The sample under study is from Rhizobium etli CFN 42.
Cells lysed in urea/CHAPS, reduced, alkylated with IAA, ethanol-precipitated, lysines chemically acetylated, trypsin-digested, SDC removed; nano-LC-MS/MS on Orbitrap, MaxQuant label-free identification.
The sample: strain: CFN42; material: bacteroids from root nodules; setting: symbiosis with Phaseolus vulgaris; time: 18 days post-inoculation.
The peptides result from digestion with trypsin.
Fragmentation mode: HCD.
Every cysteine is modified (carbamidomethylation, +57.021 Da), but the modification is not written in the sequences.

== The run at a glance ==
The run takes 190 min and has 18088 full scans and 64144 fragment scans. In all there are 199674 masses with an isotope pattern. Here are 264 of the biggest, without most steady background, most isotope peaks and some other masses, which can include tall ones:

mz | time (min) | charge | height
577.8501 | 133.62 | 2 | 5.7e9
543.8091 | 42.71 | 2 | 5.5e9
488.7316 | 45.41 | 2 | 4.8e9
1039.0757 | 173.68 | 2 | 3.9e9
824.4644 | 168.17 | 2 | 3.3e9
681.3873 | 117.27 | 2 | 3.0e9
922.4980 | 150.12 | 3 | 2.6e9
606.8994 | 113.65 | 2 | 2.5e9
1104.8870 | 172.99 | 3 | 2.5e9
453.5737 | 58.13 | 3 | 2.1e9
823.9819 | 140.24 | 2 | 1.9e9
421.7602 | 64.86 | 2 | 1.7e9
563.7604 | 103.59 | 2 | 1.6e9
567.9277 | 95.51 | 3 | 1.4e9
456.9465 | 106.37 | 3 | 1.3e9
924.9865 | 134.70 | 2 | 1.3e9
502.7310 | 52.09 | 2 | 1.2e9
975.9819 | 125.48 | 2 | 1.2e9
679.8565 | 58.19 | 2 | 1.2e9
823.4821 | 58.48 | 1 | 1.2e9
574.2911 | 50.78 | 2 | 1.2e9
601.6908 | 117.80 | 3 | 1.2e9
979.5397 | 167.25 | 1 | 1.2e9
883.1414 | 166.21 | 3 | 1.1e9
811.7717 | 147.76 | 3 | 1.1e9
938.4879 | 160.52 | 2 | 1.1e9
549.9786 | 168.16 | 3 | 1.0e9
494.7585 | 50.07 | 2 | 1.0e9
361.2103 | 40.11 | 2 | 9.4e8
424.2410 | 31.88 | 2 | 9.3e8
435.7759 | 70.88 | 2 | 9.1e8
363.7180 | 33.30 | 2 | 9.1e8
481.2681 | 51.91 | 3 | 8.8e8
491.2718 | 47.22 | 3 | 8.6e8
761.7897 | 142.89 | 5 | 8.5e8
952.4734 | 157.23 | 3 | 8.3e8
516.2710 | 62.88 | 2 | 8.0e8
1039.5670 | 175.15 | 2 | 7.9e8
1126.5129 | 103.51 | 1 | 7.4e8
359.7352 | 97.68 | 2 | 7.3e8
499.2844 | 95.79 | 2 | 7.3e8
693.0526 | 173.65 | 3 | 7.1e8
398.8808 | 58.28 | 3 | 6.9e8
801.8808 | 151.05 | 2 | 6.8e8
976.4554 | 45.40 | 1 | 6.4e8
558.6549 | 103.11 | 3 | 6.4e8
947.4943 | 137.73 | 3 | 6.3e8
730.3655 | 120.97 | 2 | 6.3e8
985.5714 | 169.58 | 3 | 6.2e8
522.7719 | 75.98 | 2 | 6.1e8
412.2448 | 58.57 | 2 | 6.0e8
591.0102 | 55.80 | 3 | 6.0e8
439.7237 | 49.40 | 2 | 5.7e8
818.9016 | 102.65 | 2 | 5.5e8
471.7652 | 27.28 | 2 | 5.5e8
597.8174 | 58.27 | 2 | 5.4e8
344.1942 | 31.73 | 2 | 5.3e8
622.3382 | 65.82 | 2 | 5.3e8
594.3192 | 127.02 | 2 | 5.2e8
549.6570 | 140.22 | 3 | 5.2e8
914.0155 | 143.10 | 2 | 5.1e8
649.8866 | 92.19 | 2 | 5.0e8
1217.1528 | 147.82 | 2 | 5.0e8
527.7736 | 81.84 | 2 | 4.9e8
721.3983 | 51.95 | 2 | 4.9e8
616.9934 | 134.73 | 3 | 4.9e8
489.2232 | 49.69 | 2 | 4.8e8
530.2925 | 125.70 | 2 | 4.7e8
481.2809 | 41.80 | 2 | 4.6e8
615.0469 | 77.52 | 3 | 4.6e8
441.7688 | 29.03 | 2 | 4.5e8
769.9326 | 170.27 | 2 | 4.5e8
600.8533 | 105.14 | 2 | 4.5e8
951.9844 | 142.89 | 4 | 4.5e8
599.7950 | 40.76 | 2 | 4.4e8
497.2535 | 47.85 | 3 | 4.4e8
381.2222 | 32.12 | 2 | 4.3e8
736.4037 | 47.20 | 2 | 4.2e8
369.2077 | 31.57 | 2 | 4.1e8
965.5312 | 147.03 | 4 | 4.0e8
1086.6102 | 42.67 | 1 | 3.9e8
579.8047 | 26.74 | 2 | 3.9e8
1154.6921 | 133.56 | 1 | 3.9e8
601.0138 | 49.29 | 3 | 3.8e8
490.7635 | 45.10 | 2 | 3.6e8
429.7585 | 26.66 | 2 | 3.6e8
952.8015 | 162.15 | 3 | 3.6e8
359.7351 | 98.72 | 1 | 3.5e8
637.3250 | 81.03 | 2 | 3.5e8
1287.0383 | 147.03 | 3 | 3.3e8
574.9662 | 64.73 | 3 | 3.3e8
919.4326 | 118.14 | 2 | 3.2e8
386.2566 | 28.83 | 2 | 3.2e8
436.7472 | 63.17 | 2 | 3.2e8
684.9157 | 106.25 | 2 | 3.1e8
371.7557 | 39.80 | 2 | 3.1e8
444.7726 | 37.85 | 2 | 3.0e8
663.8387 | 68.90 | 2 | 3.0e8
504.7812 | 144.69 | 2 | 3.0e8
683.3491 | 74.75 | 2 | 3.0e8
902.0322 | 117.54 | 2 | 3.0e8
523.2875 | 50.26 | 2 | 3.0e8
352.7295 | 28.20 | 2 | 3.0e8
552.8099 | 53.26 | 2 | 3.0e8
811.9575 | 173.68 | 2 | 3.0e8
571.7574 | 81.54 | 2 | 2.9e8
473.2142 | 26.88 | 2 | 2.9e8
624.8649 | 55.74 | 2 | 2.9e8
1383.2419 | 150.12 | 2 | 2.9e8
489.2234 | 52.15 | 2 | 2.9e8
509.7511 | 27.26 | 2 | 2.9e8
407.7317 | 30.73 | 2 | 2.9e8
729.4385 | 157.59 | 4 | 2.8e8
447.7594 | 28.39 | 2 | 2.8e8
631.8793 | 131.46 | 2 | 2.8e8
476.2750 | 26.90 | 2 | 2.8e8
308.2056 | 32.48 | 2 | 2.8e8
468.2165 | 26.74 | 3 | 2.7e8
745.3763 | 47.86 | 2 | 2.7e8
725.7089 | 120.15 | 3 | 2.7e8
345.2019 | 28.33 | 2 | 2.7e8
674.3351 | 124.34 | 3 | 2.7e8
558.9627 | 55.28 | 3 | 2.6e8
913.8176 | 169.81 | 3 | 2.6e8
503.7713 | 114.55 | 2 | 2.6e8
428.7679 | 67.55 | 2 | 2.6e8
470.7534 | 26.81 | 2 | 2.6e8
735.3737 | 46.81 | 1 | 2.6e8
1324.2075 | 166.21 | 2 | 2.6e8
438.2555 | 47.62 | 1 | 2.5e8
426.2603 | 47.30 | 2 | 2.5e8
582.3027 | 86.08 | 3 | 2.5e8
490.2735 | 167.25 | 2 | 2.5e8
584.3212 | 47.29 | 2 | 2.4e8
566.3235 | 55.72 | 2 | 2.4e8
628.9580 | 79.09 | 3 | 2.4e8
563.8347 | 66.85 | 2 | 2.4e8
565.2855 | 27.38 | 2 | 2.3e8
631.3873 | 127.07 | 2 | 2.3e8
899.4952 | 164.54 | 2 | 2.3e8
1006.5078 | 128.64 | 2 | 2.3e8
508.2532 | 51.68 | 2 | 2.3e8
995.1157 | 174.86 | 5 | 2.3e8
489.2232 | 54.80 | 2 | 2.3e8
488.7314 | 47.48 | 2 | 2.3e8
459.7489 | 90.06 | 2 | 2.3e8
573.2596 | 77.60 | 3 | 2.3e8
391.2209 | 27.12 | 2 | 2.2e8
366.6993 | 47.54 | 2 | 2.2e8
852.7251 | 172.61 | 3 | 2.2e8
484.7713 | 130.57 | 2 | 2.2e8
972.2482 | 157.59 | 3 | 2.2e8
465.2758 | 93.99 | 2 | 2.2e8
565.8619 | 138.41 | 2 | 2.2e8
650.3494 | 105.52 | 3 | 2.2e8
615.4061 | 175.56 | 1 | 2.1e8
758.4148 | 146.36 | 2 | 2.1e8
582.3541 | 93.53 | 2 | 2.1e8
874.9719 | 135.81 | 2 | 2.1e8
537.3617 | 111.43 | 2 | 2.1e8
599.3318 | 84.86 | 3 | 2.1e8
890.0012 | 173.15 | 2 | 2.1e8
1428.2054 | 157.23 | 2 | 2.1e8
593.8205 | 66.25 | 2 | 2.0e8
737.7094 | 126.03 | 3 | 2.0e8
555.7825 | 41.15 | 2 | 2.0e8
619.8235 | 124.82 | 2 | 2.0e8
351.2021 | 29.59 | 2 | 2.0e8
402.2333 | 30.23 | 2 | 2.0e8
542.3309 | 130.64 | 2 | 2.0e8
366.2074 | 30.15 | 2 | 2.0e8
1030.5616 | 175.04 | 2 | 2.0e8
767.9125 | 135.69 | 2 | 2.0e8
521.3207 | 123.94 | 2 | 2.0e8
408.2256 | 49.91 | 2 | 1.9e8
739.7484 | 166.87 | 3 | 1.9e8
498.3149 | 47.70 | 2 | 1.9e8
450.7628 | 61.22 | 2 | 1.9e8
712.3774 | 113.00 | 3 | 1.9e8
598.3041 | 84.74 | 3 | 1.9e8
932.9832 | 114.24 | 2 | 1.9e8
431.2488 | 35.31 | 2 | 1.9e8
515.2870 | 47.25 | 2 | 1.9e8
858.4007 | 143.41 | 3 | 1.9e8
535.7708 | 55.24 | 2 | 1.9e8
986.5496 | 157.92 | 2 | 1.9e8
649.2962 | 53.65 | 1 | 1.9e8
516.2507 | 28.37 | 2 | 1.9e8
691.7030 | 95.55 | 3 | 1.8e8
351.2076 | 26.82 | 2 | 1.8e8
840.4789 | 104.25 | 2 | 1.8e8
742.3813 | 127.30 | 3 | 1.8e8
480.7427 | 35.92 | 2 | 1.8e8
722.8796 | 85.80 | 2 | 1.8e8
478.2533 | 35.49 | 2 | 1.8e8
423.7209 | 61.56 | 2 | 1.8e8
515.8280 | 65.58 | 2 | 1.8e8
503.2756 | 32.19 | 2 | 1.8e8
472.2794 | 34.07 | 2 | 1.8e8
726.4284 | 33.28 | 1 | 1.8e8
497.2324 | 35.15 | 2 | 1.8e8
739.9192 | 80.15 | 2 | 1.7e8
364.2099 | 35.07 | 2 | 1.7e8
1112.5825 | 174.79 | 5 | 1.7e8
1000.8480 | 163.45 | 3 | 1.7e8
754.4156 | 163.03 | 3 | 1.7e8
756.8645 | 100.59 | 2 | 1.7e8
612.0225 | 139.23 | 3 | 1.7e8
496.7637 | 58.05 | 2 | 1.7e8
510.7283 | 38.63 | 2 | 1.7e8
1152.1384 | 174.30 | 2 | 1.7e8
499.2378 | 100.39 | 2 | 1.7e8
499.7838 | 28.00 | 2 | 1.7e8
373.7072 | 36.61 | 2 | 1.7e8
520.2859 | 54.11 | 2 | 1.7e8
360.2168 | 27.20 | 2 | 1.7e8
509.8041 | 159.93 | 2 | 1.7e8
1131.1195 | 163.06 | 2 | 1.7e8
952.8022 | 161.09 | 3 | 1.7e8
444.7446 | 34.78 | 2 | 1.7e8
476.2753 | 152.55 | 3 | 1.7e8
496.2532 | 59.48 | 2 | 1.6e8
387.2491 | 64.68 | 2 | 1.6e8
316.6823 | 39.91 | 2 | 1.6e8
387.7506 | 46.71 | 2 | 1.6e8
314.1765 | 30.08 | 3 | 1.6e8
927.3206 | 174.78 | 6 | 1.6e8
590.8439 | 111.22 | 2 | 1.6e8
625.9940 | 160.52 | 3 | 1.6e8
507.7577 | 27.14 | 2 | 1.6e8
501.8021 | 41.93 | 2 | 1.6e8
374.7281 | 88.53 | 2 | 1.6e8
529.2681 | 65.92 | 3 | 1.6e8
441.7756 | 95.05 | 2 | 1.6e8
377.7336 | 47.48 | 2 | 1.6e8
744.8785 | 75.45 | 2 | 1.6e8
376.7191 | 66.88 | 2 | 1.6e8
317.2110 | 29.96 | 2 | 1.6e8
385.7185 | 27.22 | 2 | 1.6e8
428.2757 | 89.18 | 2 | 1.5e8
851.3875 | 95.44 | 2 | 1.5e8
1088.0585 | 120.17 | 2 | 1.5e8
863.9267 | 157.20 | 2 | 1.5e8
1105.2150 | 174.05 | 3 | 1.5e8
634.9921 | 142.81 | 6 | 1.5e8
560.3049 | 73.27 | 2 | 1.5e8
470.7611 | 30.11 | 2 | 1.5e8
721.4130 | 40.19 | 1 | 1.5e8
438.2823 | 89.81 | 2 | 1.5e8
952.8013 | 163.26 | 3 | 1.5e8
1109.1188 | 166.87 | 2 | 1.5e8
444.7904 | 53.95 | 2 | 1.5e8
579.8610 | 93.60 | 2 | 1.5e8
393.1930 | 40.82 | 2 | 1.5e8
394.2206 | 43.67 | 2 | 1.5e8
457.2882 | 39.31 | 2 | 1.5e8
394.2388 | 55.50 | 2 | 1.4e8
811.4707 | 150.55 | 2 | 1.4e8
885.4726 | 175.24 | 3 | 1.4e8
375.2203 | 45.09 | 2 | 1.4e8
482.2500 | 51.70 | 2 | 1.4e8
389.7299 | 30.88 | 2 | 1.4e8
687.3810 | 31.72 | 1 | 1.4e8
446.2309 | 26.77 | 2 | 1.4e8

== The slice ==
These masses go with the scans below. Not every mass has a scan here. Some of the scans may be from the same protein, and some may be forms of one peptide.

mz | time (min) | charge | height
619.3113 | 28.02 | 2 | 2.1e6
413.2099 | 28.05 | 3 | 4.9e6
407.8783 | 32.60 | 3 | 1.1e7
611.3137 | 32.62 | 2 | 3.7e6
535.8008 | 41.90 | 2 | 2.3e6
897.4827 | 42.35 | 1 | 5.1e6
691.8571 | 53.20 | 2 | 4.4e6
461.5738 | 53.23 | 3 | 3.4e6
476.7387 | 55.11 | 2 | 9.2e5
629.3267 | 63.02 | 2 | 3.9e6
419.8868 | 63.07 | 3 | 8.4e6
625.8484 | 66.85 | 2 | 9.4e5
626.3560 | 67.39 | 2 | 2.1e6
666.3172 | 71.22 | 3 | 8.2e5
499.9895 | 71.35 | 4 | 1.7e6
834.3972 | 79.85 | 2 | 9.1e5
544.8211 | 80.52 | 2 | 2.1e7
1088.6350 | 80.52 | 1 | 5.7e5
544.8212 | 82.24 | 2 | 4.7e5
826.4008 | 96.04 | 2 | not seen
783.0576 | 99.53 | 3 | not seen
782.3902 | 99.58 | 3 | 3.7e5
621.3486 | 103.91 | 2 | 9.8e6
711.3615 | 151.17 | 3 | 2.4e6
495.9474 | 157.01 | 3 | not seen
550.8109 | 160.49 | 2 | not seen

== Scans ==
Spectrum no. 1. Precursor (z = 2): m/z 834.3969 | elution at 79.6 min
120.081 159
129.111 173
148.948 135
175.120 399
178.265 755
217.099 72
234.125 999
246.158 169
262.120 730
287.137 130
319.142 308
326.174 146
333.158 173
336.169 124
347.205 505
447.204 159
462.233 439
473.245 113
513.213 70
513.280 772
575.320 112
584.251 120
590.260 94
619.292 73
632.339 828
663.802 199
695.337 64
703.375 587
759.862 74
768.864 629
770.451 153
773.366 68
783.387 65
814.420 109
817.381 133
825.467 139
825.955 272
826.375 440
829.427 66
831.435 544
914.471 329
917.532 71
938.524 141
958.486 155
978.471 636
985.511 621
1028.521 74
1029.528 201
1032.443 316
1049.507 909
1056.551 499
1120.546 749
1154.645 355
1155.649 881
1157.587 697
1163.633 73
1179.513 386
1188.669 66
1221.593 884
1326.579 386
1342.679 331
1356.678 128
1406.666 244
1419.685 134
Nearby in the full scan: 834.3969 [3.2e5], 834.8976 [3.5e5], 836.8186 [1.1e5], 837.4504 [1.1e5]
ID: NFGQTAAM(+15.99)QAGIDTAR, high
Source protein: Probable glycosyltransferase protein (RHE_CH01319, Q2KAL2)
What each peak is:
234.125  a2
1049.507  y10
1221.593  y12
632.339  y6
1120.546  y11
262.120  b2
978.471  y9
768.864  y15-NH3^2
985.511  y10-CH4SO
703.375  y7
831.435  y8
347.205  y3
1056.551  y11-CH4SO
462.233  y4
175.120  y1
1342.679  y14-CH4SO
914.471  y9-CH4SO
319.142  b3
1406.666  y14
333.158  int FGQ
246.158  y2
447.204  b4
120.081  immonium F
287.137  int GQT
575.320  y5
619.292  b6
773.366  b8-CH4SO

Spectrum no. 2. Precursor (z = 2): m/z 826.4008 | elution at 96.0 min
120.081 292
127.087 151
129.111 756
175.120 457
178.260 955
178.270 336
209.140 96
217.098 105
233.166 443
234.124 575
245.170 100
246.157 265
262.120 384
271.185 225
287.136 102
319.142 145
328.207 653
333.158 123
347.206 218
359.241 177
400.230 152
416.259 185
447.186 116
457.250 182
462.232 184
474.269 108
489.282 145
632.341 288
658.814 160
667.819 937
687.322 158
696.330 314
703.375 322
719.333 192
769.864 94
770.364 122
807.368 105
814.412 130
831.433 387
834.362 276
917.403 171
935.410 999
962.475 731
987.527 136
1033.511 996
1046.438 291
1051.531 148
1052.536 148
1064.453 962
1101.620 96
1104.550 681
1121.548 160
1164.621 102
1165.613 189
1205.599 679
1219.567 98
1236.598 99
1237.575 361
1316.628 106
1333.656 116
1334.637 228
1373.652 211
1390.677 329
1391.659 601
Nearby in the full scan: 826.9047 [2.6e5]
Relative to scan 1, this peptide measures about 15.99 Da lighter. The peaks in common include scan 1's b3, y1, y2, y3, y4, y6, y7 and y8. Moved by the same mass: that scan's y9 to 962.475, y10 to 1033.511, y11 to 1104.550, y12 to 1205.599, y14 to 1390.677.
ID: NFGQTAAMQAGIDTAR, high
Source protein: Probable glycosyltransferase protein (RHE_CH01319, Q2KAL2)
What each peak is:
1033.511  y10
962.475  y9
1104.550  y11
1205.599  y12
234.124  a2
175.120  y1
831.433  y8
262.120  b2
1390.677  y14
703.375  y7
120.081  immonium F
632.341  y6
246.157  y2
347.206  y3
1373.652  y14-NH3
462.232  y4
658.814  y13-NH3^2
319.142  b3
814.412  y8-NH3
333.158  int FGQ
1333.656  y13
1316.628  y13-NH3
287.136  int GQT

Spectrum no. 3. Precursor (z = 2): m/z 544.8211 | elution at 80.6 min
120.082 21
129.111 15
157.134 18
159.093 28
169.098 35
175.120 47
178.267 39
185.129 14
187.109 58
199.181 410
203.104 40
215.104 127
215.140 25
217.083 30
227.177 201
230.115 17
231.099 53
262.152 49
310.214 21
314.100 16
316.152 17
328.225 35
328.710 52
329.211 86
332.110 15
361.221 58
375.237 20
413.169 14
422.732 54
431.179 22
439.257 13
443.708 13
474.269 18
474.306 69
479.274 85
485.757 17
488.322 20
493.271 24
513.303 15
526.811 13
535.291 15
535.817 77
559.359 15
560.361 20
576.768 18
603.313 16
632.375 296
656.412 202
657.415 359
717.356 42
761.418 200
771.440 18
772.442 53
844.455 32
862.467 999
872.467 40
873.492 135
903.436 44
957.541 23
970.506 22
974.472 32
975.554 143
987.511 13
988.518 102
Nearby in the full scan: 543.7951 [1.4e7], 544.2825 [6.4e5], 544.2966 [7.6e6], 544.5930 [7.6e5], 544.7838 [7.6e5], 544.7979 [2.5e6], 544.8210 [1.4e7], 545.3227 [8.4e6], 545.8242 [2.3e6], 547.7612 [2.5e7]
ID: ILTESAIVSR, high
Source protein: carbonic anhydrase (RHE_PD00192, Q8KL91)
What each peak is:
862.467  y8
199.181  a2
632.375  y6
227.177  b2
761.418  y7
975.554  y9
479.274  y9-H2O^2
535.817  precursor-H2O^2
474.306  y4
187.109  int VS
361.221  y3
422.732  y8-H2O^2
231.099  int TE
262.152  y2
175.120  y1
203.104  int TE-CO
328.225  b3
169.098  int VS-H2O
844.455  y8-H2O
217.083  int ES
215.140  int LT
957.541  y9-H2O
310.214  b3-H2O
157.134  int AI-CO
185.129  int AI
439.257  b4-H2O
Looks chimeric with: VDTDPALLSR (2+), giving b2 215.104, b3 316.152, y3 375.237, b4 431.179, y4 488.322, y5 559.359, y6 656.412, y7 771.440, y9 987.511

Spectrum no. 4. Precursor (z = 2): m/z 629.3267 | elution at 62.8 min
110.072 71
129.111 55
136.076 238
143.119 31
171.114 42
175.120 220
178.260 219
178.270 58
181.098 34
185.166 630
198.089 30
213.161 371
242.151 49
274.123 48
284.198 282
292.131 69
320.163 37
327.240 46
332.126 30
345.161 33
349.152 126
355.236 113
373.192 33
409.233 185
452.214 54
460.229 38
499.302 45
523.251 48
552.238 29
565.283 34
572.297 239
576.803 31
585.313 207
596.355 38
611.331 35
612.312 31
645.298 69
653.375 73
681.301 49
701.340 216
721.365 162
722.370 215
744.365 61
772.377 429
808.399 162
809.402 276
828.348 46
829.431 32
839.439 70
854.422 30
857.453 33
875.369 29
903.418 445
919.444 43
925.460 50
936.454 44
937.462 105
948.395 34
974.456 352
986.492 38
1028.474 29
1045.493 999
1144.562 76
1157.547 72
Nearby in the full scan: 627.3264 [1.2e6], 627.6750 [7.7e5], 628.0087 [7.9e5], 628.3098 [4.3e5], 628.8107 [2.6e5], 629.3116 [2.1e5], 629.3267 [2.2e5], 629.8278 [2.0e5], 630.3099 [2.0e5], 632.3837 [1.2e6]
ID: IVAAMAEYPHR, high
Source protein: Probable glycosyltransferase protein (RHE_CH01319, Q2KAL2)
What each peak is:
1045.493  y9
185.166  a2
903.418  y7
772.377  y6
213.161  b2
974.456  y8
284.198  b3
572.297  y4
136.076  immonium Y
175.120  y1
701.340  y5
409.233  y3
355.236  b4
1144.562  y10
110.072  immonium H
452.214  y7^2
242.151  int VAA
523.251  y9^2
274.123  int AAM
327.240  a4
171.114  int VA
345.161  int AAMA
373.192  int VAAM
143.119  int VA-CO
332.126  int MAE
1028.474  y9-NH3

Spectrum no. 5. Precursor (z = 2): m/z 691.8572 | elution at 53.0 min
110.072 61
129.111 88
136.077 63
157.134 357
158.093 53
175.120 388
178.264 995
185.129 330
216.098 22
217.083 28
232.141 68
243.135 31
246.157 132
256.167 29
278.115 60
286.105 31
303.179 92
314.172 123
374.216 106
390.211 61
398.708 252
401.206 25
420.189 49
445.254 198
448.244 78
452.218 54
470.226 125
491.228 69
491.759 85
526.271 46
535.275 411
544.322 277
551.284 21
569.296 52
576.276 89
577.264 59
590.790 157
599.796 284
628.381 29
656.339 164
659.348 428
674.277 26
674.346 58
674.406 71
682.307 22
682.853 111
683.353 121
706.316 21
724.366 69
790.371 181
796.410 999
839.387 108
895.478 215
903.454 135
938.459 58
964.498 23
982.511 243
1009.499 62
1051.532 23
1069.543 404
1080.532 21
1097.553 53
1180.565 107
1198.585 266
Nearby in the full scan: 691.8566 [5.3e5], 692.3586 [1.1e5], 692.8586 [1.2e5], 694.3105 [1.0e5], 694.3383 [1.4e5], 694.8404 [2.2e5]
ID: ALESSVHDVAAAGR, high
Source protein: Arginase (argI, Q2K3I8)
What each peak is:
796.410  y8
659.348  y7
535.275  y11^2
1069.543  y11
175.120  y1
157.134  a2
185.129  b2
599.796  y12^2
544.322  y6
1198.585  y12
398.708  y8^2
982.511  y10
895.478  y9
445.254  y5
656.339  y13^2
590.790  y12-H2O^2
470.226  b5-H2O
314.172  b3
683.353  precursor-H2O^2 M+1
682.853  precursor-H2O^2
839.387  b8
374.216  y4
303.179  y3
491.759  y10^2
448.244  y9^2
724.366  b7
232.141  y2
1009.499  b10
110.072  immonium H
938.459  b9
158.093  y1-NH3
569.296  b6-H2O
526.271  y11-H2O^2
243.135  int LE
217.083  int ES
401.206  b4
964.498  y10-H2O
1051.532  y11-H2O
1080.532  b11

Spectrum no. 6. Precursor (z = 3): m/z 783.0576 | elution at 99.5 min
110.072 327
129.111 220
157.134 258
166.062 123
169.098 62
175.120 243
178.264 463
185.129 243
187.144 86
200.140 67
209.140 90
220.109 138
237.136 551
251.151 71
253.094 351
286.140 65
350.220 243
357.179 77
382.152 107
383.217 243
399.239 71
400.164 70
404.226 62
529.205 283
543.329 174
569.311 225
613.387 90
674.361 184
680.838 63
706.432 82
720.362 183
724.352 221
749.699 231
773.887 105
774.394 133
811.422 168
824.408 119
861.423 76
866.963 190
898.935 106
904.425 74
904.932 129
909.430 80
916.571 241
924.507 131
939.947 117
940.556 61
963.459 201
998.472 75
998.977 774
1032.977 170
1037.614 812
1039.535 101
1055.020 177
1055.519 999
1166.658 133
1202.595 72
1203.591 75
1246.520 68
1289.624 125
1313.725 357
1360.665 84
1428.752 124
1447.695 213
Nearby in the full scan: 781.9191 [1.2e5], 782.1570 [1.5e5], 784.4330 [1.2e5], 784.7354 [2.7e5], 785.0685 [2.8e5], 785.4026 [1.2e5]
ID: VHLAEEIDEGDLREQLDHAR at M+2, medium; else VHLAEEIDEGDLREQ(+0.98)LDHAR at M+1, very low
A deamidated peptide is hard to tell from a heavier isotope of the unmodified one.
Source protein: Nicotinate phosphoribosyltransferase (pncB, Q2KDT0)
What each peak is, assuming the first:
1055.519  y18^2 M+1
998.977  y17^2 M+1
237.136  b2
110.072  immonium H
383.217  y3
175.120  y1
350.220  b3
569.311  y9^2
1055.020  y18^2
209.140  a2
998.472  y17^2

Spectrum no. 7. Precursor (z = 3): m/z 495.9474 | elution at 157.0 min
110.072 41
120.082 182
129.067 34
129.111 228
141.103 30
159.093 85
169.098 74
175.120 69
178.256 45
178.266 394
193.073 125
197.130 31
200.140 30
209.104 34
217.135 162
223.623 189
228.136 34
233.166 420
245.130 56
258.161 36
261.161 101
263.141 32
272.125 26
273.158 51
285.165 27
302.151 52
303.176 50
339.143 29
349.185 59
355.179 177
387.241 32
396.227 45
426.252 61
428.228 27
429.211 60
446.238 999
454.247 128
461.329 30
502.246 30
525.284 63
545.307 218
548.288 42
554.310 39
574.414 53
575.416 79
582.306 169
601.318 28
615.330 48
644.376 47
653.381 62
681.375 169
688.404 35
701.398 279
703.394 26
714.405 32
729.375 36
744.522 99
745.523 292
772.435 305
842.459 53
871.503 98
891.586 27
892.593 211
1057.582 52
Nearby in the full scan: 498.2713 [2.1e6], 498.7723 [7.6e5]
ID: FIPAWVAGVVPSSR, high
Source protein: Probable glycosyltransferase protein (RHE_CH01319, Q2KAL2)
What each peak is:
446.238  y4
233.166  a2
772.435  y8
701.398  y7
545.307  y5
223.623  y4^2
120.082  immonium F
355.179  int PAW
582.306  int PAWVAG
454.247  int PAWV
261.161  b2
871.503  y9
159.093  immonium W
169.098  int PA
175.120  y1
525.284  int PAWVA
429.211  y4-NH3
349.185  y3
842.459  b8
1057.582  y10
273.158  y5^2
615.330  b5
644.376  y6
129.067  int AG
228.136  int VAG
714.405  b6
197.130  int VP
141.103  int PA-CO
428.228  y4-H2O
272.125  int PSS

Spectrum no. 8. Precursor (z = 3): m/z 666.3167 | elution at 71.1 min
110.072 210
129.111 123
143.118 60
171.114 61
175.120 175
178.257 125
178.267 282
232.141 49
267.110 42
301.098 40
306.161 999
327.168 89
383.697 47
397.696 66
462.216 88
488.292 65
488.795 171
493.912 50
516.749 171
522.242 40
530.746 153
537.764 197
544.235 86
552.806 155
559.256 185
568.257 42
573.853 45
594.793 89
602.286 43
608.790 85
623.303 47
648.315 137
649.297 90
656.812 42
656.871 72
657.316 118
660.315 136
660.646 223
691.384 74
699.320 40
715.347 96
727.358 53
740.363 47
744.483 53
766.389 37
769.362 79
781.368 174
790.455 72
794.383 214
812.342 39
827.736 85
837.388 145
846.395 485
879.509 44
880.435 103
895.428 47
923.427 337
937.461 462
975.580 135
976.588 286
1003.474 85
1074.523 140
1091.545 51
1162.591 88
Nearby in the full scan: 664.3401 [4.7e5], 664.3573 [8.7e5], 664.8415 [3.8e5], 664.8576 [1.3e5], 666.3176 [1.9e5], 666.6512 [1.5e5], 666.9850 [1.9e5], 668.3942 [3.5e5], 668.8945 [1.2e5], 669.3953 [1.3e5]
ID: EREEIHEHGVNVFDMR, high
Source protein: Arginase (argI, Q2K3I8)
What each peak is:
306.161  y2
846.395  b14^2
937.461  y8
923.427  b7
660.646  precursor-NH3^3
794.383  b6
110.072  immonium H
537.764  y9^2
559.256  b9^2
175.120  y1
781.368  y6
530.746  b8^2
837.388  b14-H2O^2
1074.523  y9
660.315  precursor-H2O^3
880.435  y7
715.347  b12^2
462.216  b7^2
544.235  b4
608.790  b10^2
397.696  b6^2
727.358  y12^2
623.303  y15^3
895.428  a7
602.286  y10^2
267.110  int HE
656.812  b11-H2O^2
568.257  y4
766.389  a6

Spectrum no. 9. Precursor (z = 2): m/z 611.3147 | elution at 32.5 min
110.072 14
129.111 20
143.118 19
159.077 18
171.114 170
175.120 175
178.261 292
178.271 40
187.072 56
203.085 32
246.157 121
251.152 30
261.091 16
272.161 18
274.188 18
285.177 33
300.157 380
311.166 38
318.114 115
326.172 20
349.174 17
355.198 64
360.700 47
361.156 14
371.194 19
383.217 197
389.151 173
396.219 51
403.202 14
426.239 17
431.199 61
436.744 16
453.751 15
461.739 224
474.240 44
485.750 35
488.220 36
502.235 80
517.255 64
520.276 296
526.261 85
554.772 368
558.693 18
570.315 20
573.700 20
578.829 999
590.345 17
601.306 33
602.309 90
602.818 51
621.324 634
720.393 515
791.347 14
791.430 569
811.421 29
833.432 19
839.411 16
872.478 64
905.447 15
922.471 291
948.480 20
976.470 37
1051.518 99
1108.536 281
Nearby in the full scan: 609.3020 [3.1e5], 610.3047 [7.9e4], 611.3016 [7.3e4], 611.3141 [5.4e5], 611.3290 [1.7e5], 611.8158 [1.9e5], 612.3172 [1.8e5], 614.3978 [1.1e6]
ID: IGEMAVTHHAR, high
Source protein: Probable glycosyltransferase protein (RHE_CH01319, Q2KAL2)
What each peak is:
621.324  y5
791.430  y7
720.393  y6
300.157  b3
554.772  y10^2
520.276  y4
922.471  y8
1108.536  y10
461.739  y8^2
383.217  y3
175.120  y1
389.151  int GEMA
171.114  b2
246.157  y2
318.114  int GEM
1051.518  y9
602.309  precursor-H2O^2
526.261  y9^2
502.235  b5
517.255  y9-H2O^2
431.199  b4
187.072  int GE
396.219  y7^2
360.700  y6^2
474.240  a5
311.166  y5^2
976.470  b9
601.306  b6
203.085  int MA
811.421  a8
948.480  a9
143.118  a2
272.161  a3
159.077  int GE-CO
261.091  int EM
839.411  b8
905.447  y8-NH3
110.072  immonium H
403.202  a4

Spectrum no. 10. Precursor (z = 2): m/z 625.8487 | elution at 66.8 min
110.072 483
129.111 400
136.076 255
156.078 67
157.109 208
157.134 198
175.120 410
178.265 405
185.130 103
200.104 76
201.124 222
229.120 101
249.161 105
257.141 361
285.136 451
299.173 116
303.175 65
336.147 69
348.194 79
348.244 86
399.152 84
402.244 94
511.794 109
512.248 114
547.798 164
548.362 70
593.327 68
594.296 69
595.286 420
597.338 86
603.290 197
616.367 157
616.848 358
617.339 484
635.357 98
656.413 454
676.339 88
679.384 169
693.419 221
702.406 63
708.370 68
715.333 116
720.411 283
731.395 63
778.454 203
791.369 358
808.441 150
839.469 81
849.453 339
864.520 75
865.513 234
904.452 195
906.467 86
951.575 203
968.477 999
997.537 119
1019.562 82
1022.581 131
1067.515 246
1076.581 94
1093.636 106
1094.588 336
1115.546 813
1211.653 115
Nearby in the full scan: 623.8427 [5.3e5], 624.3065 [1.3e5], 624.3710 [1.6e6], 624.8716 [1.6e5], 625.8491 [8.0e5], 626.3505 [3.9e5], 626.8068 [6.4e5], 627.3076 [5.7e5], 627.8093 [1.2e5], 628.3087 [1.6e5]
ID: RPPEDIPTIGR, high
Source protein: VOC domain-containing protein (GGE46_002575, A0A7W6Y7E2)
What each peak is:
617.339  precursor-NH3^2
656.413  y6
595.286  b5
175.120  y1
616.848  precursor-H2O^2
1094.588  y10
157.109  y1-H2O
547.798  y10^2
997.537  y9
1076.581  b10
906.467  b8
1019.562  b9
708.370  b6

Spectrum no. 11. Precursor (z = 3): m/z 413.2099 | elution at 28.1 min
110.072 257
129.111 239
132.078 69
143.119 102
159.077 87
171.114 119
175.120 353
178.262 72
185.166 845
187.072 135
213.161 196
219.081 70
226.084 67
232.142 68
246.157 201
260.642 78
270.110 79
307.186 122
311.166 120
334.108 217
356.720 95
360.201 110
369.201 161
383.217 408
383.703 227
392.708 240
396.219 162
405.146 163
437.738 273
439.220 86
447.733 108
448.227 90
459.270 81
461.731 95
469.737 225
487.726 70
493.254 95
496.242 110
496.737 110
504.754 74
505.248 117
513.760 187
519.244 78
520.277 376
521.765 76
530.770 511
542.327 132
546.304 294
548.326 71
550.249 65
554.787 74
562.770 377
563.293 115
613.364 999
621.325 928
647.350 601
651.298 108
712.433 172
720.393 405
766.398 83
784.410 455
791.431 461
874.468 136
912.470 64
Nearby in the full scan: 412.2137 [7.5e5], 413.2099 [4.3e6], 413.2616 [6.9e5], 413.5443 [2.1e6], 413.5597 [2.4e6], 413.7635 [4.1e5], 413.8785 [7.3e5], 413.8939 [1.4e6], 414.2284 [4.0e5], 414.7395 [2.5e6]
Relative to scan 9, this peptide measures about 15.99 Da heavier. The peaks in common include that scan's y2, y3, y4, y5, y5^2, y6, y7 and y7^2. Shifted by that mass, divided by the ion's charge: that scan's y8^2 to 469.737, y10^2 to 562.770.
ID: IGEM(+15.99)AVTHHAR, high
Source protein: Probable glycosyltransferase protein (RHE_CH01319, Q2KAL2)
What each peak is:
621.325  y5
530.770  y10-CH4SO^2
791.431  y7
383.217  y3
720.393  y6
562.770  y10^2
520.277  y4
175.120  y1
437.738  y8-CH4SO^2
110.072  immonium H
469.737  y8^2
334.108  int GEM(+15.99)
246.157  y2
405.146  int GEM(+15.99)A
396.219  y7^2
874.468  y8-CH4SO
311.166  y5^2
171.114  b2
496.737  b9^2
143.119  a2
260.642  y4^2
Looks chimeric with: IVNQHTSVQGR (3+), giving b2 213.161, y2 232.142, y3 360.201, y4 459.270, y5 546.304, y6 647.350, y7 784.410, y8 912.470

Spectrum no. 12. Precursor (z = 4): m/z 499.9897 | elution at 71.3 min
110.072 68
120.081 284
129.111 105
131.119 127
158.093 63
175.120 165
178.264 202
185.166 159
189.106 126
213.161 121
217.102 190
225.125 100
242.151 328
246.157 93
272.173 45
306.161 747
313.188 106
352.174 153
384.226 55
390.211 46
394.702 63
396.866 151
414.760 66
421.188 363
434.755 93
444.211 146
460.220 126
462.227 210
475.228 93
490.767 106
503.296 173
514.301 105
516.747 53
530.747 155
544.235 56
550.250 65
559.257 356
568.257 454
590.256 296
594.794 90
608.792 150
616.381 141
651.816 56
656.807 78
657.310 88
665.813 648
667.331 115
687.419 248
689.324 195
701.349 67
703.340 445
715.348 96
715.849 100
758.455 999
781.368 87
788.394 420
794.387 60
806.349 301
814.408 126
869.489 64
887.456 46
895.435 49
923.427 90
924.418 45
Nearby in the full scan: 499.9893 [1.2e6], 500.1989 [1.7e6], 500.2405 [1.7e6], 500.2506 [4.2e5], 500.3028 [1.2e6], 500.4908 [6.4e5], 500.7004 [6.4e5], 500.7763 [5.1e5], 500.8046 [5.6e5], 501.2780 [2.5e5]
Same neutral mass as scan 8, in a different charge state and at about the same time. Recurring here: that scan's b8^2, b9^2, b10^2, b12^2, y1, y2, y4 and y6.
ID: EREEIHEHGVNVFDMR, high
Source protein: Arginase (argI, Q2K3I8)
What each peak is:
306.161  y2
665.813  b11^2
568.257  y4
421.188  y3
559.257  b9^2
120.081  immonium F
175.120  y1
530.747  b8^2
608.792  b10^2
444.211  b11^3
667.331  y5
313.188  int VNV
715.849  b12^2 M+1
715.348  b12^2
923.427  b7
657.310  b11-H2O^2 M+1
781.368  y6
656.807  b11-H2O^2
110.072  immonium H
550.250  y4-H2O
158.093  y1-NH3
794.387  b6
544.235  b4
895.435  a7

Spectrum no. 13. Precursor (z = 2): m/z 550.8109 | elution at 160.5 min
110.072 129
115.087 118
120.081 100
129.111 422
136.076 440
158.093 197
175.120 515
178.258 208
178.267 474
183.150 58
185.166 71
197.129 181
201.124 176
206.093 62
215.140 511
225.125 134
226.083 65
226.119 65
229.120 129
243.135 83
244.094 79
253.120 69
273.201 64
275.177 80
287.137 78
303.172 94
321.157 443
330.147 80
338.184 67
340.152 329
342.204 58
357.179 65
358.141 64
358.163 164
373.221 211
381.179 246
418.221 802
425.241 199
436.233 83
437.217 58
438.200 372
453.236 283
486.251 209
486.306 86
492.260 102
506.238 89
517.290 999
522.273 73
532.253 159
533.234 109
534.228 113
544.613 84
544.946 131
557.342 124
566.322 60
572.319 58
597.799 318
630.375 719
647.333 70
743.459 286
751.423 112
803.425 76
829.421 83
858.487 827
ID: ELDLLVGWR, high
Source protein: Probable glycosyltransferase protein (RHE_CH01319, Q2KAL2)
What each peak is:
517.290  y4
858.487  y7
418.221  y3
630.375  y5
175.120  y1
215.140  a2
340.152  b3-H2O
743.459  y6
453.236  b4-H2O
158.093  y1-NH3
201.124  int LD-CO
358.163  b3
225.125  b2-H2O
229.120  int LD
243.135  b2
566.322  b5-H2O
342.204  int LDL

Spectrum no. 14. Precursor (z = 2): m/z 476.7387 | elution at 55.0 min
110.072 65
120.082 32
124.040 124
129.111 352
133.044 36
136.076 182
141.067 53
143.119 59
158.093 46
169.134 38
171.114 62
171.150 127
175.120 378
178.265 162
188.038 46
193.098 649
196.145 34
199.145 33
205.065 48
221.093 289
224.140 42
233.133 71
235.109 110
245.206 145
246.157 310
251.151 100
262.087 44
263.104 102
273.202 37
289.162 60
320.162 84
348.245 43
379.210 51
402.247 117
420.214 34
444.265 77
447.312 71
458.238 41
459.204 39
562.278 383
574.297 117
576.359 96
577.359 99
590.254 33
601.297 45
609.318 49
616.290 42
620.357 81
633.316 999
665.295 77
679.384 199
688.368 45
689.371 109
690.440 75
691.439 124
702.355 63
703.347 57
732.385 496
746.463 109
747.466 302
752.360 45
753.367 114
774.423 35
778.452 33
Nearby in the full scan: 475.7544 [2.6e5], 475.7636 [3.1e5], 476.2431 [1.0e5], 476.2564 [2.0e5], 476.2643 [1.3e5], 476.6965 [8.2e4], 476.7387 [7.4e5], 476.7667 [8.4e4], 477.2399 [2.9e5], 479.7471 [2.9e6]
ID: GYVACLNR, high
Source protein: Hypothetical conserved protein (RHE_CH02706, Q2K6Q9)
What each peak is:
633.316  y5
193.098  a2
732.385  y6
562.278  y4
175.120  y1
221.093  b2
136.076  immonium Y
402.247  y3
320.162  b3
171.114  int VA
289.162  y2
143.119  int VA-CO
158.093  y1-NH3
616.290  y5-NH3
459.204  int ACLN
133.044  immonium C(cam)

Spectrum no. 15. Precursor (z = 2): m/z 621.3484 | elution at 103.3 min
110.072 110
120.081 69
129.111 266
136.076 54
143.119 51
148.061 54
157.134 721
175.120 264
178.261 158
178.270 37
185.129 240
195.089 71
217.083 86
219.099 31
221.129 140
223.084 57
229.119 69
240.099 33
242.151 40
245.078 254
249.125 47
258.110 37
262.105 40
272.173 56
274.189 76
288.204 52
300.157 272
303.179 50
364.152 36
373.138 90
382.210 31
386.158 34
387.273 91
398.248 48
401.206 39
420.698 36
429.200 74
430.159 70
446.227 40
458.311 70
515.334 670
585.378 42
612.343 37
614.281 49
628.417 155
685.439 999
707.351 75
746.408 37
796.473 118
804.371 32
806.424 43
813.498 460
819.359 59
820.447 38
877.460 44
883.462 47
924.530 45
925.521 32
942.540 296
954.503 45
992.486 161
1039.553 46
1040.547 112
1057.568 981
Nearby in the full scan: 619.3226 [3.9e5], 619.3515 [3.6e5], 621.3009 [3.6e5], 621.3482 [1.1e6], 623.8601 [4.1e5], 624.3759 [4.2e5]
ID: AIDEQGIGAIVR, high
Source protein: Arginase (argI, Q2K3I8)
What each peak is:
685.439  y7
1057.568  y10
157.134  a2
515.334  y5
813.498  y8
942.540  y9
300.157  b3
175.120  y1
245.078  int DE
185.129  b2
628.417  y6
796.473  y8-NH3
1040.547  y10-NH3
387.273  y3
373.138  int DEQ
217.083  int DE-CO
274.189  y2
429.200  b4
458.311  y4
430.159  int DEQG
229.119  int ID
614.281  b6
1039.553  y10-H2O
924.530  y9-H2O
242.151  int IGA
401.206  a4
258.110  int EQ
612.343  precursor-H2O^2
240.099  int EQ-H2O
925.521  y9-NH3

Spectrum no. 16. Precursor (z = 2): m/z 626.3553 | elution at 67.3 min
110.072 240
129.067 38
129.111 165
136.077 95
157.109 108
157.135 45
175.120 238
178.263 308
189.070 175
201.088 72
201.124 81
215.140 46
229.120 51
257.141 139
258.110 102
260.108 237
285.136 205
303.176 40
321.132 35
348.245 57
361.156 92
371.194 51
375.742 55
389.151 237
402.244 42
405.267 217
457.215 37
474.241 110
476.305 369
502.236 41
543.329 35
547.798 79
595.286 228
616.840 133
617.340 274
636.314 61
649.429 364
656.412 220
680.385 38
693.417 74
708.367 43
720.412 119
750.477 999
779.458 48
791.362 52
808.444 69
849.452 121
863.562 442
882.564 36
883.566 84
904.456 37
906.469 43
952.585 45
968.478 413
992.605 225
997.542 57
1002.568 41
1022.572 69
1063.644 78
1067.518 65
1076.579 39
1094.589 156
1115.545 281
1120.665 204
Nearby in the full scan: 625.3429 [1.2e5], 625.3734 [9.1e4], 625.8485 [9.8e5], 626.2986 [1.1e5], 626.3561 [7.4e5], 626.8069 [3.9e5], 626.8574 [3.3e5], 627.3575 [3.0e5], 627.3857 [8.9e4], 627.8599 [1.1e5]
ID: RPPEDIPTIGR at M+1, fairly high
Source protein: VOC domain-containing protein (GGE46_002575, A0A7W6Y7E2)
What each peak is:
617.340  precursor-NH3^2
175.120  y1
595.286  b5
656.412  y6
1094.589  y10
616.840  precursor-H2O^2
157.109  y1-H2O
547.798  y10^2
997.542  y9
906.469  b8
708.367  b6
1076.579  b10
543.329  y5

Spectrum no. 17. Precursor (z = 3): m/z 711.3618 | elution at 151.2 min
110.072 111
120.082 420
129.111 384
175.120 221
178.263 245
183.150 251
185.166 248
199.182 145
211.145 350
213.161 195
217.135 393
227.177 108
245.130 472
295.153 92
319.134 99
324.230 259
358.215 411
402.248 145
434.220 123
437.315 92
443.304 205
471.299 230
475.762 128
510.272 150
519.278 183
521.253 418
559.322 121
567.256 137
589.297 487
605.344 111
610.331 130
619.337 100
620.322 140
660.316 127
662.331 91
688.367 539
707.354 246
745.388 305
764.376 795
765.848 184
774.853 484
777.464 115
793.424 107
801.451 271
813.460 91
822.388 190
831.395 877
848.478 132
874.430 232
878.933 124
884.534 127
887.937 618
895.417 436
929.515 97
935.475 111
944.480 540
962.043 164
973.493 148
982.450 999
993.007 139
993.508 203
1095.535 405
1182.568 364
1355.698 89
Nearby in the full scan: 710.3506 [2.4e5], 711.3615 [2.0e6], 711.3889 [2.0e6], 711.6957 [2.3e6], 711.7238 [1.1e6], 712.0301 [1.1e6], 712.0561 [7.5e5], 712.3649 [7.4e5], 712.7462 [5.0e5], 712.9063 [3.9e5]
ID: FPLILGGDHSLSMGSVSGMAR, high
Source protein: Arginase (argI, Q2K3I8)
What each peak is:
982.450  y10
831.395  y17^2
764.376  y8
887.937  y18^2
944.480  y19^2
774.853  y16^2
245.130  b2
895.417  y9
120.082  immonium F
521.253  y5
358.215  b3
1095.535  y11
217.135  a2
1182.568  y12
211.145  int PL
324.230  int PLI
183.150  int PL-CO
707.354  y7
471.299  b4
175.120  y1
443.304  a4
993.508  y20^2 M+1
822.388  y17-H2O^2
765.848  y16-H2O^2
519.278  b10^2
510.272  b10-H2O^2
199.182  int LI-CO
620.322  y6
993.007  y20^2
610.331  b12-H2O^2
475.762  b9^2
660.316  y13^2
878.933  y18-H2O^2
434.220  y4
110.072  immonium H
935.475  y19-H2O^2
227.177  int LI
619.337  b12^2
437.315  int PLIL
813.460  b8

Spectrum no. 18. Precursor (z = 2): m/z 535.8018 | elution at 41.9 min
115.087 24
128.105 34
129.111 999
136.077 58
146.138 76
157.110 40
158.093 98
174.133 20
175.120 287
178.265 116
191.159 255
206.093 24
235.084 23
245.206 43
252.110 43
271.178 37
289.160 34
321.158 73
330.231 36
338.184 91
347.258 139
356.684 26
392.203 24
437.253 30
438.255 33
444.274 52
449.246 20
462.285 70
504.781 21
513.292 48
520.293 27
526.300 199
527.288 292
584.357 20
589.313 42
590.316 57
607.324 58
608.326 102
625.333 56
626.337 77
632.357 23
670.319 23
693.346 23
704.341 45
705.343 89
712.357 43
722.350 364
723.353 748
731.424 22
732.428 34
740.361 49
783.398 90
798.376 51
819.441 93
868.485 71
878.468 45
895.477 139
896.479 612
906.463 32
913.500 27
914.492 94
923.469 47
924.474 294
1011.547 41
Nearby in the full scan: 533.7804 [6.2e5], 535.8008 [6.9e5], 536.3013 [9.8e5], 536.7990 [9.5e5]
ID: RGAAMGPAALR, high
Source protein: Arginase (argI, Q2K3I8)
What each peak is:
129.111  a1
896.479  b10
527.288  precursor-NH3^2
175.120  y1
158.093  y1-NH3
914.492  y10
783.398  b9
868.485  a10
878.468  b10-H2O
712.357  b8
157.110  y1-H2O
271.178  y2-NH3
356.684  b8^2
392.203  b9^2
584.357  y6

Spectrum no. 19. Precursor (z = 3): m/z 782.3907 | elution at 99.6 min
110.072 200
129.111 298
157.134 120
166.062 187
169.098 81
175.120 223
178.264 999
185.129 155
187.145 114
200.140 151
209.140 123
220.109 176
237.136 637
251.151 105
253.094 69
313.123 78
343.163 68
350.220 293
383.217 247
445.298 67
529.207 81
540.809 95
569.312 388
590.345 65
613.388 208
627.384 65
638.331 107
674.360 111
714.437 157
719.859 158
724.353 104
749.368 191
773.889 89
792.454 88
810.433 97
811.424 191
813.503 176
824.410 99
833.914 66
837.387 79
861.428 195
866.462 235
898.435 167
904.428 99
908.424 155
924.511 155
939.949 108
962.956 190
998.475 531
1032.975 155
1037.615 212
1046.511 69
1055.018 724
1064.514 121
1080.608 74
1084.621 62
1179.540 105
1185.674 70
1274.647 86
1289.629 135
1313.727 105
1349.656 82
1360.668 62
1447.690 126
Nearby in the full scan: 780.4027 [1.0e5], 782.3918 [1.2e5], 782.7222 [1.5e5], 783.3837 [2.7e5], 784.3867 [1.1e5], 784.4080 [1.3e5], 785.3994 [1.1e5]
ID: VHLAEEIDEGDLREQLDHAR, fairly high
Source protein: Nicotinate phosphoribosyltransferase (pncB, Q2KDT0)
What each peak is:
1055.018  y18^2
237.136  b2
998.475  y17^2
569.312  y9^2
350.220  b3
383.217  y3
175.120  y1
110.072  immonium H
749.368  y19^3
962.956  y16^2
898.435  y15^2
719.859  y12^2
209.140  a2
1046.511  y18-NH3^2
833.914  y14^2
Looks chimeric with: ALVGEACTVSASYDLHGNVTQR (3+), giving b2 185.129, y6 674.360, y7 811.424, y8 924.511, y11 1289.629, y12 1360.668, y13 1447.690

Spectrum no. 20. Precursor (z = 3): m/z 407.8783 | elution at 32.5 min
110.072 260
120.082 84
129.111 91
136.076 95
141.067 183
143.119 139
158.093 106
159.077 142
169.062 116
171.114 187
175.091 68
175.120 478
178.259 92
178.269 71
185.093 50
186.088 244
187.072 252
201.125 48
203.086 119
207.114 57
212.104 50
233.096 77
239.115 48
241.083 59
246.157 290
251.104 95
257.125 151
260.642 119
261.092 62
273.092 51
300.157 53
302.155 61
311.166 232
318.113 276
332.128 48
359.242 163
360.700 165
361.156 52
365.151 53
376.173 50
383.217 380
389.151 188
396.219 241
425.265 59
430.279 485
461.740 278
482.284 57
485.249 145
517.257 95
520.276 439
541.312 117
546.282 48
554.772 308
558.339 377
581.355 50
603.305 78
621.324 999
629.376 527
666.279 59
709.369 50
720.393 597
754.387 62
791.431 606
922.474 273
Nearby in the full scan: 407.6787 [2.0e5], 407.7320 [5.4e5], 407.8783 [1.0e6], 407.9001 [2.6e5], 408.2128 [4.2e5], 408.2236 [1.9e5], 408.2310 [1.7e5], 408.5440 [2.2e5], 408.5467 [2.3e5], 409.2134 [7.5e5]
The same neutral mass as scan 9, at another charge and at about the same time. Recurring here: scan 9's y5^2, y6, y6^2, y7, y7^2, y8, y8^2 and y10^2.
ID: IGEMAVTHHAR, high
Source protein: Probable glycosyltransferase protein (RHE_CH01319, Q2KAL2)
What each peak is:
621.324  y5
791.431  y7
720.393  y6
175.120  y1
520.276  y4
383.217  y3
554.772  y10^2
246.157  y2
461.740  y8^2
318.113  int GEM
922.474  y8
110.072  immonium H
187.072  int GE
396.219  y7^2
311.166  y5^2
389.151  int GEMA
171.114  b2
360.700  y6^2
159.077  int GE-CO
143.119  a2
203.086  int MA
260.642  y4^2
169.062  int GE-H2O
158.093  y1-NH3
517.257  y9-H2O^2
233.096  int EM-CO
175.091  int MA-CO
261.092  int EM
302.155  int MAV
300.157  b3
376.173  int THH
201.125  int VT
239.115  int TH
332.128  int EMA

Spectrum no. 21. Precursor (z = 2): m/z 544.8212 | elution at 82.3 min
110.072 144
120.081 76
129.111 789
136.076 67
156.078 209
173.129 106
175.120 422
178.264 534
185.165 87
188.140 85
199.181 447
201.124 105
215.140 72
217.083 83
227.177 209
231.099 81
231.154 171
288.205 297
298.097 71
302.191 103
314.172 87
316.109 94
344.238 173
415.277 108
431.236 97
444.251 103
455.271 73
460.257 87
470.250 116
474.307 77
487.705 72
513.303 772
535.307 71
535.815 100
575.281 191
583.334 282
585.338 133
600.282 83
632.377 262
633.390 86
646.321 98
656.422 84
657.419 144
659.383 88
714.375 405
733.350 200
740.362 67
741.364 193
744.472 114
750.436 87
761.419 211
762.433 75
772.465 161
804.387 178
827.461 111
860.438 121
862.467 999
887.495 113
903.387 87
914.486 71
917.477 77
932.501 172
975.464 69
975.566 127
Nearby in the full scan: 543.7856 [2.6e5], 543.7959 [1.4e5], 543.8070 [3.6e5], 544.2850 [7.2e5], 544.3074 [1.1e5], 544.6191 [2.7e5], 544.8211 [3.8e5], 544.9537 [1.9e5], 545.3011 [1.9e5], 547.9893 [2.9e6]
The same precursor as scan 3, but 2 min later. Shared peaks include that scan's b2, y1, y4, y6, y7 and y8.
ID: ILTESAIVSR, high
Source protein: carbonic anhydrase (RHE_PD00192, Q8KL91)
What each peak is:
862.467  y8
199.181  a2
175.120  y1
632.377  y6
761.419  y7
227.177  b2
535.815  precursor-H2O^2
474.307  y4

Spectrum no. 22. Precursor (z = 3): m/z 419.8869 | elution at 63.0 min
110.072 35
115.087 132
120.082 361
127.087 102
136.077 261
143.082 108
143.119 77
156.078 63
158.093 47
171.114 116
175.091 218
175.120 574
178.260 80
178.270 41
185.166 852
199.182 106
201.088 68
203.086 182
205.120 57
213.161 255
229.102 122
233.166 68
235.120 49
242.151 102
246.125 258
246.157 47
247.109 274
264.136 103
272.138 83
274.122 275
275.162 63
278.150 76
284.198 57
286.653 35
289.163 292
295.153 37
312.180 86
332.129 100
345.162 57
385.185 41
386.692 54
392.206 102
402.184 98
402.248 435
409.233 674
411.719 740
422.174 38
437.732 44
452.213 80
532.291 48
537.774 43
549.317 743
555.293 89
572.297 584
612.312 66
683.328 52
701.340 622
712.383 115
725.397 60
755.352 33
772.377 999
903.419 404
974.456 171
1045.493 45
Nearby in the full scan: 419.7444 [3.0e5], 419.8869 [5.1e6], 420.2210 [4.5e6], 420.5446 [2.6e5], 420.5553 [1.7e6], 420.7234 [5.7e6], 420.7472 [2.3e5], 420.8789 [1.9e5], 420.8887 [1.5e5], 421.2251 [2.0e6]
Same neutral mass as scan 4, in a different charge state and at about the same time. The peaks in common include scan 4's y3, y4, y5, y6, y7, y7^2, y8 and y9.
ID: IVAAMAEYPHR, high
Source protein: Probable glycosyltransferase protein (RHE_CH01319, Q2KAL2)
What each peak is:
772.377  y6
185.166  a2
409.233  y3
701.340  y5
572.297  y4
175.120  y1
903.419  y7
274.122  int AAM
136.077  immonium Y
213.161  b2
175.091  int AM-CO
203.086  int AM
974.456  y8
115.087  int AA-CO
171.114  int VA
143.082  int AA
242.151  int VAA
392.206  y3-NH3
332.129  int MAE
312.180  y2
452.213  y7^2
143.119  int VA-CO
201.088  int AE
345.162  int AAMA
284.198  b3
205.120  y3^2
386.692  y6^2
683.328  y5-H2O
235.120  int PH
158.093  y1-NH3
1045.493  y9
295.153  y2-NH3
110.072  immonium H
286.653  y4^2
755.352  y6-NH3

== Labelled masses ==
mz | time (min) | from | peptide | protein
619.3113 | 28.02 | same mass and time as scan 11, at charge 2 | IGEM(+15.99)AVTHHAR | Probable glycosyltransferase protein (Q2KAL2)
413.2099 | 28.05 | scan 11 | IGEM(+15.99)AVTHHAR | Probable glycosyltransferase protein (Q2KAL2)
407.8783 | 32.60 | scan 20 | IGEMAVTHHAR | Probable glycosyltransferase protein (Q2KAL2)
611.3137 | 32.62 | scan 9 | IGEMAVTHHAR | Probable glycosyltransferase protein (Q2KAL2)
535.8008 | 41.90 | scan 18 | RGAAMGPAALR | argI
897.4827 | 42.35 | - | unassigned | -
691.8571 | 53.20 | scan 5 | ALESSVHDVAAAGR | argI
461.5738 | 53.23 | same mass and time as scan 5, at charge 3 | ALESSVHDVAAAGR | argI
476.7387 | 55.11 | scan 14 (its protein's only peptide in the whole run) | GYVACLNR | Hypothetical conserved protein (Q2K6Q9) (rests on one peptide)
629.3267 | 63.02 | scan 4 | IVAAMAEYPHR | Probable glycosyltransferase protein (Q2KAL2)
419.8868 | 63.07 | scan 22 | IVAAMAEYPHR | Probable glycosyltransferase protein (Q2KAL2)
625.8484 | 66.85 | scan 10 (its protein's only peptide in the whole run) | RPPEDIPTIGR | VOC domain-containing protein (A0A7W6Y7E2) (rests on one peptide)
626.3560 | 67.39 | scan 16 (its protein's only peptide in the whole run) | RPPEDIPTIGR at M+1 | VOC domain-containing protein (A0A7W6Y7E2) (rests on one peptide)
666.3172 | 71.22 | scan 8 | EREEIHEHGVNVFDMR | argI
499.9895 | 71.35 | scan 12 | EREEIHEHGVNVFDMR | argI
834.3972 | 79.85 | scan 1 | NFGQTAAM(+15.99)QAGIDTAR | Probable glycosyltransferase protein (Q2KAL2)
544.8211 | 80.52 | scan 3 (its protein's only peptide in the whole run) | ILTESAIVSR | carbonic anhydrase (Q8KL91) (rests on one peptide)
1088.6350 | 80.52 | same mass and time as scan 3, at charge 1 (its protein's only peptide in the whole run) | ILTESAIVSR | carbonic anhydrase (Q8KL91) (rests on one peptide)
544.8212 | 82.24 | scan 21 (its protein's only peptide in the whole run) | ILTESAIVSR | carbonic anhydrase (Q8KL91) (rests on one peptide)
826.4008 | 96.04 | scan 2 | NFGQTAAMQAGIDTAR | Probable glycosyltransferase protein (Q2KAL2)
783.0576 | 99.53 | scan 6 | VHLAEEIDEGDLREQLDHAR at M+2 (uncertain) | pncB
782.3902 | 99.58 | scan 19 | VHLAEEIDEGDLREQLDHAR | pncB
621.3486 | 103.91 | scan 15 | AIDEQGIGAIVR | argI
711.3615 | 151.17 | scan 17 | FPLILGGDHSLSMGSVSGMAR | argI
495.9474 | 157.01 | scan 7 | FIPAWVAGVVPSSR | Probable glycosyltransferase protein (Q2KAL2)
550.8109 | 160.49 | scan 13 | ELDLLVGWR | Probable glycosyltransferase protein (Q2KAL2)

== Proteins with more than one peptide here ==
- Scans 1, 2, 4, 7, 9, 11, 13, 20 and 22: 5 peptides of Probable glycosyltransferase protein (RHE_CH01319, Q2KAL2). These scans cover residues 40-50, 87-102, 131-139 and 195-219 of its 338 residues.
- Scans 5, 8, 12, 15, 17 and 18: 5 peptides of Arginase (argI, Q2K3I8). These scans cover residues 22-32, 79-113 and 186-213 of its 311 residues.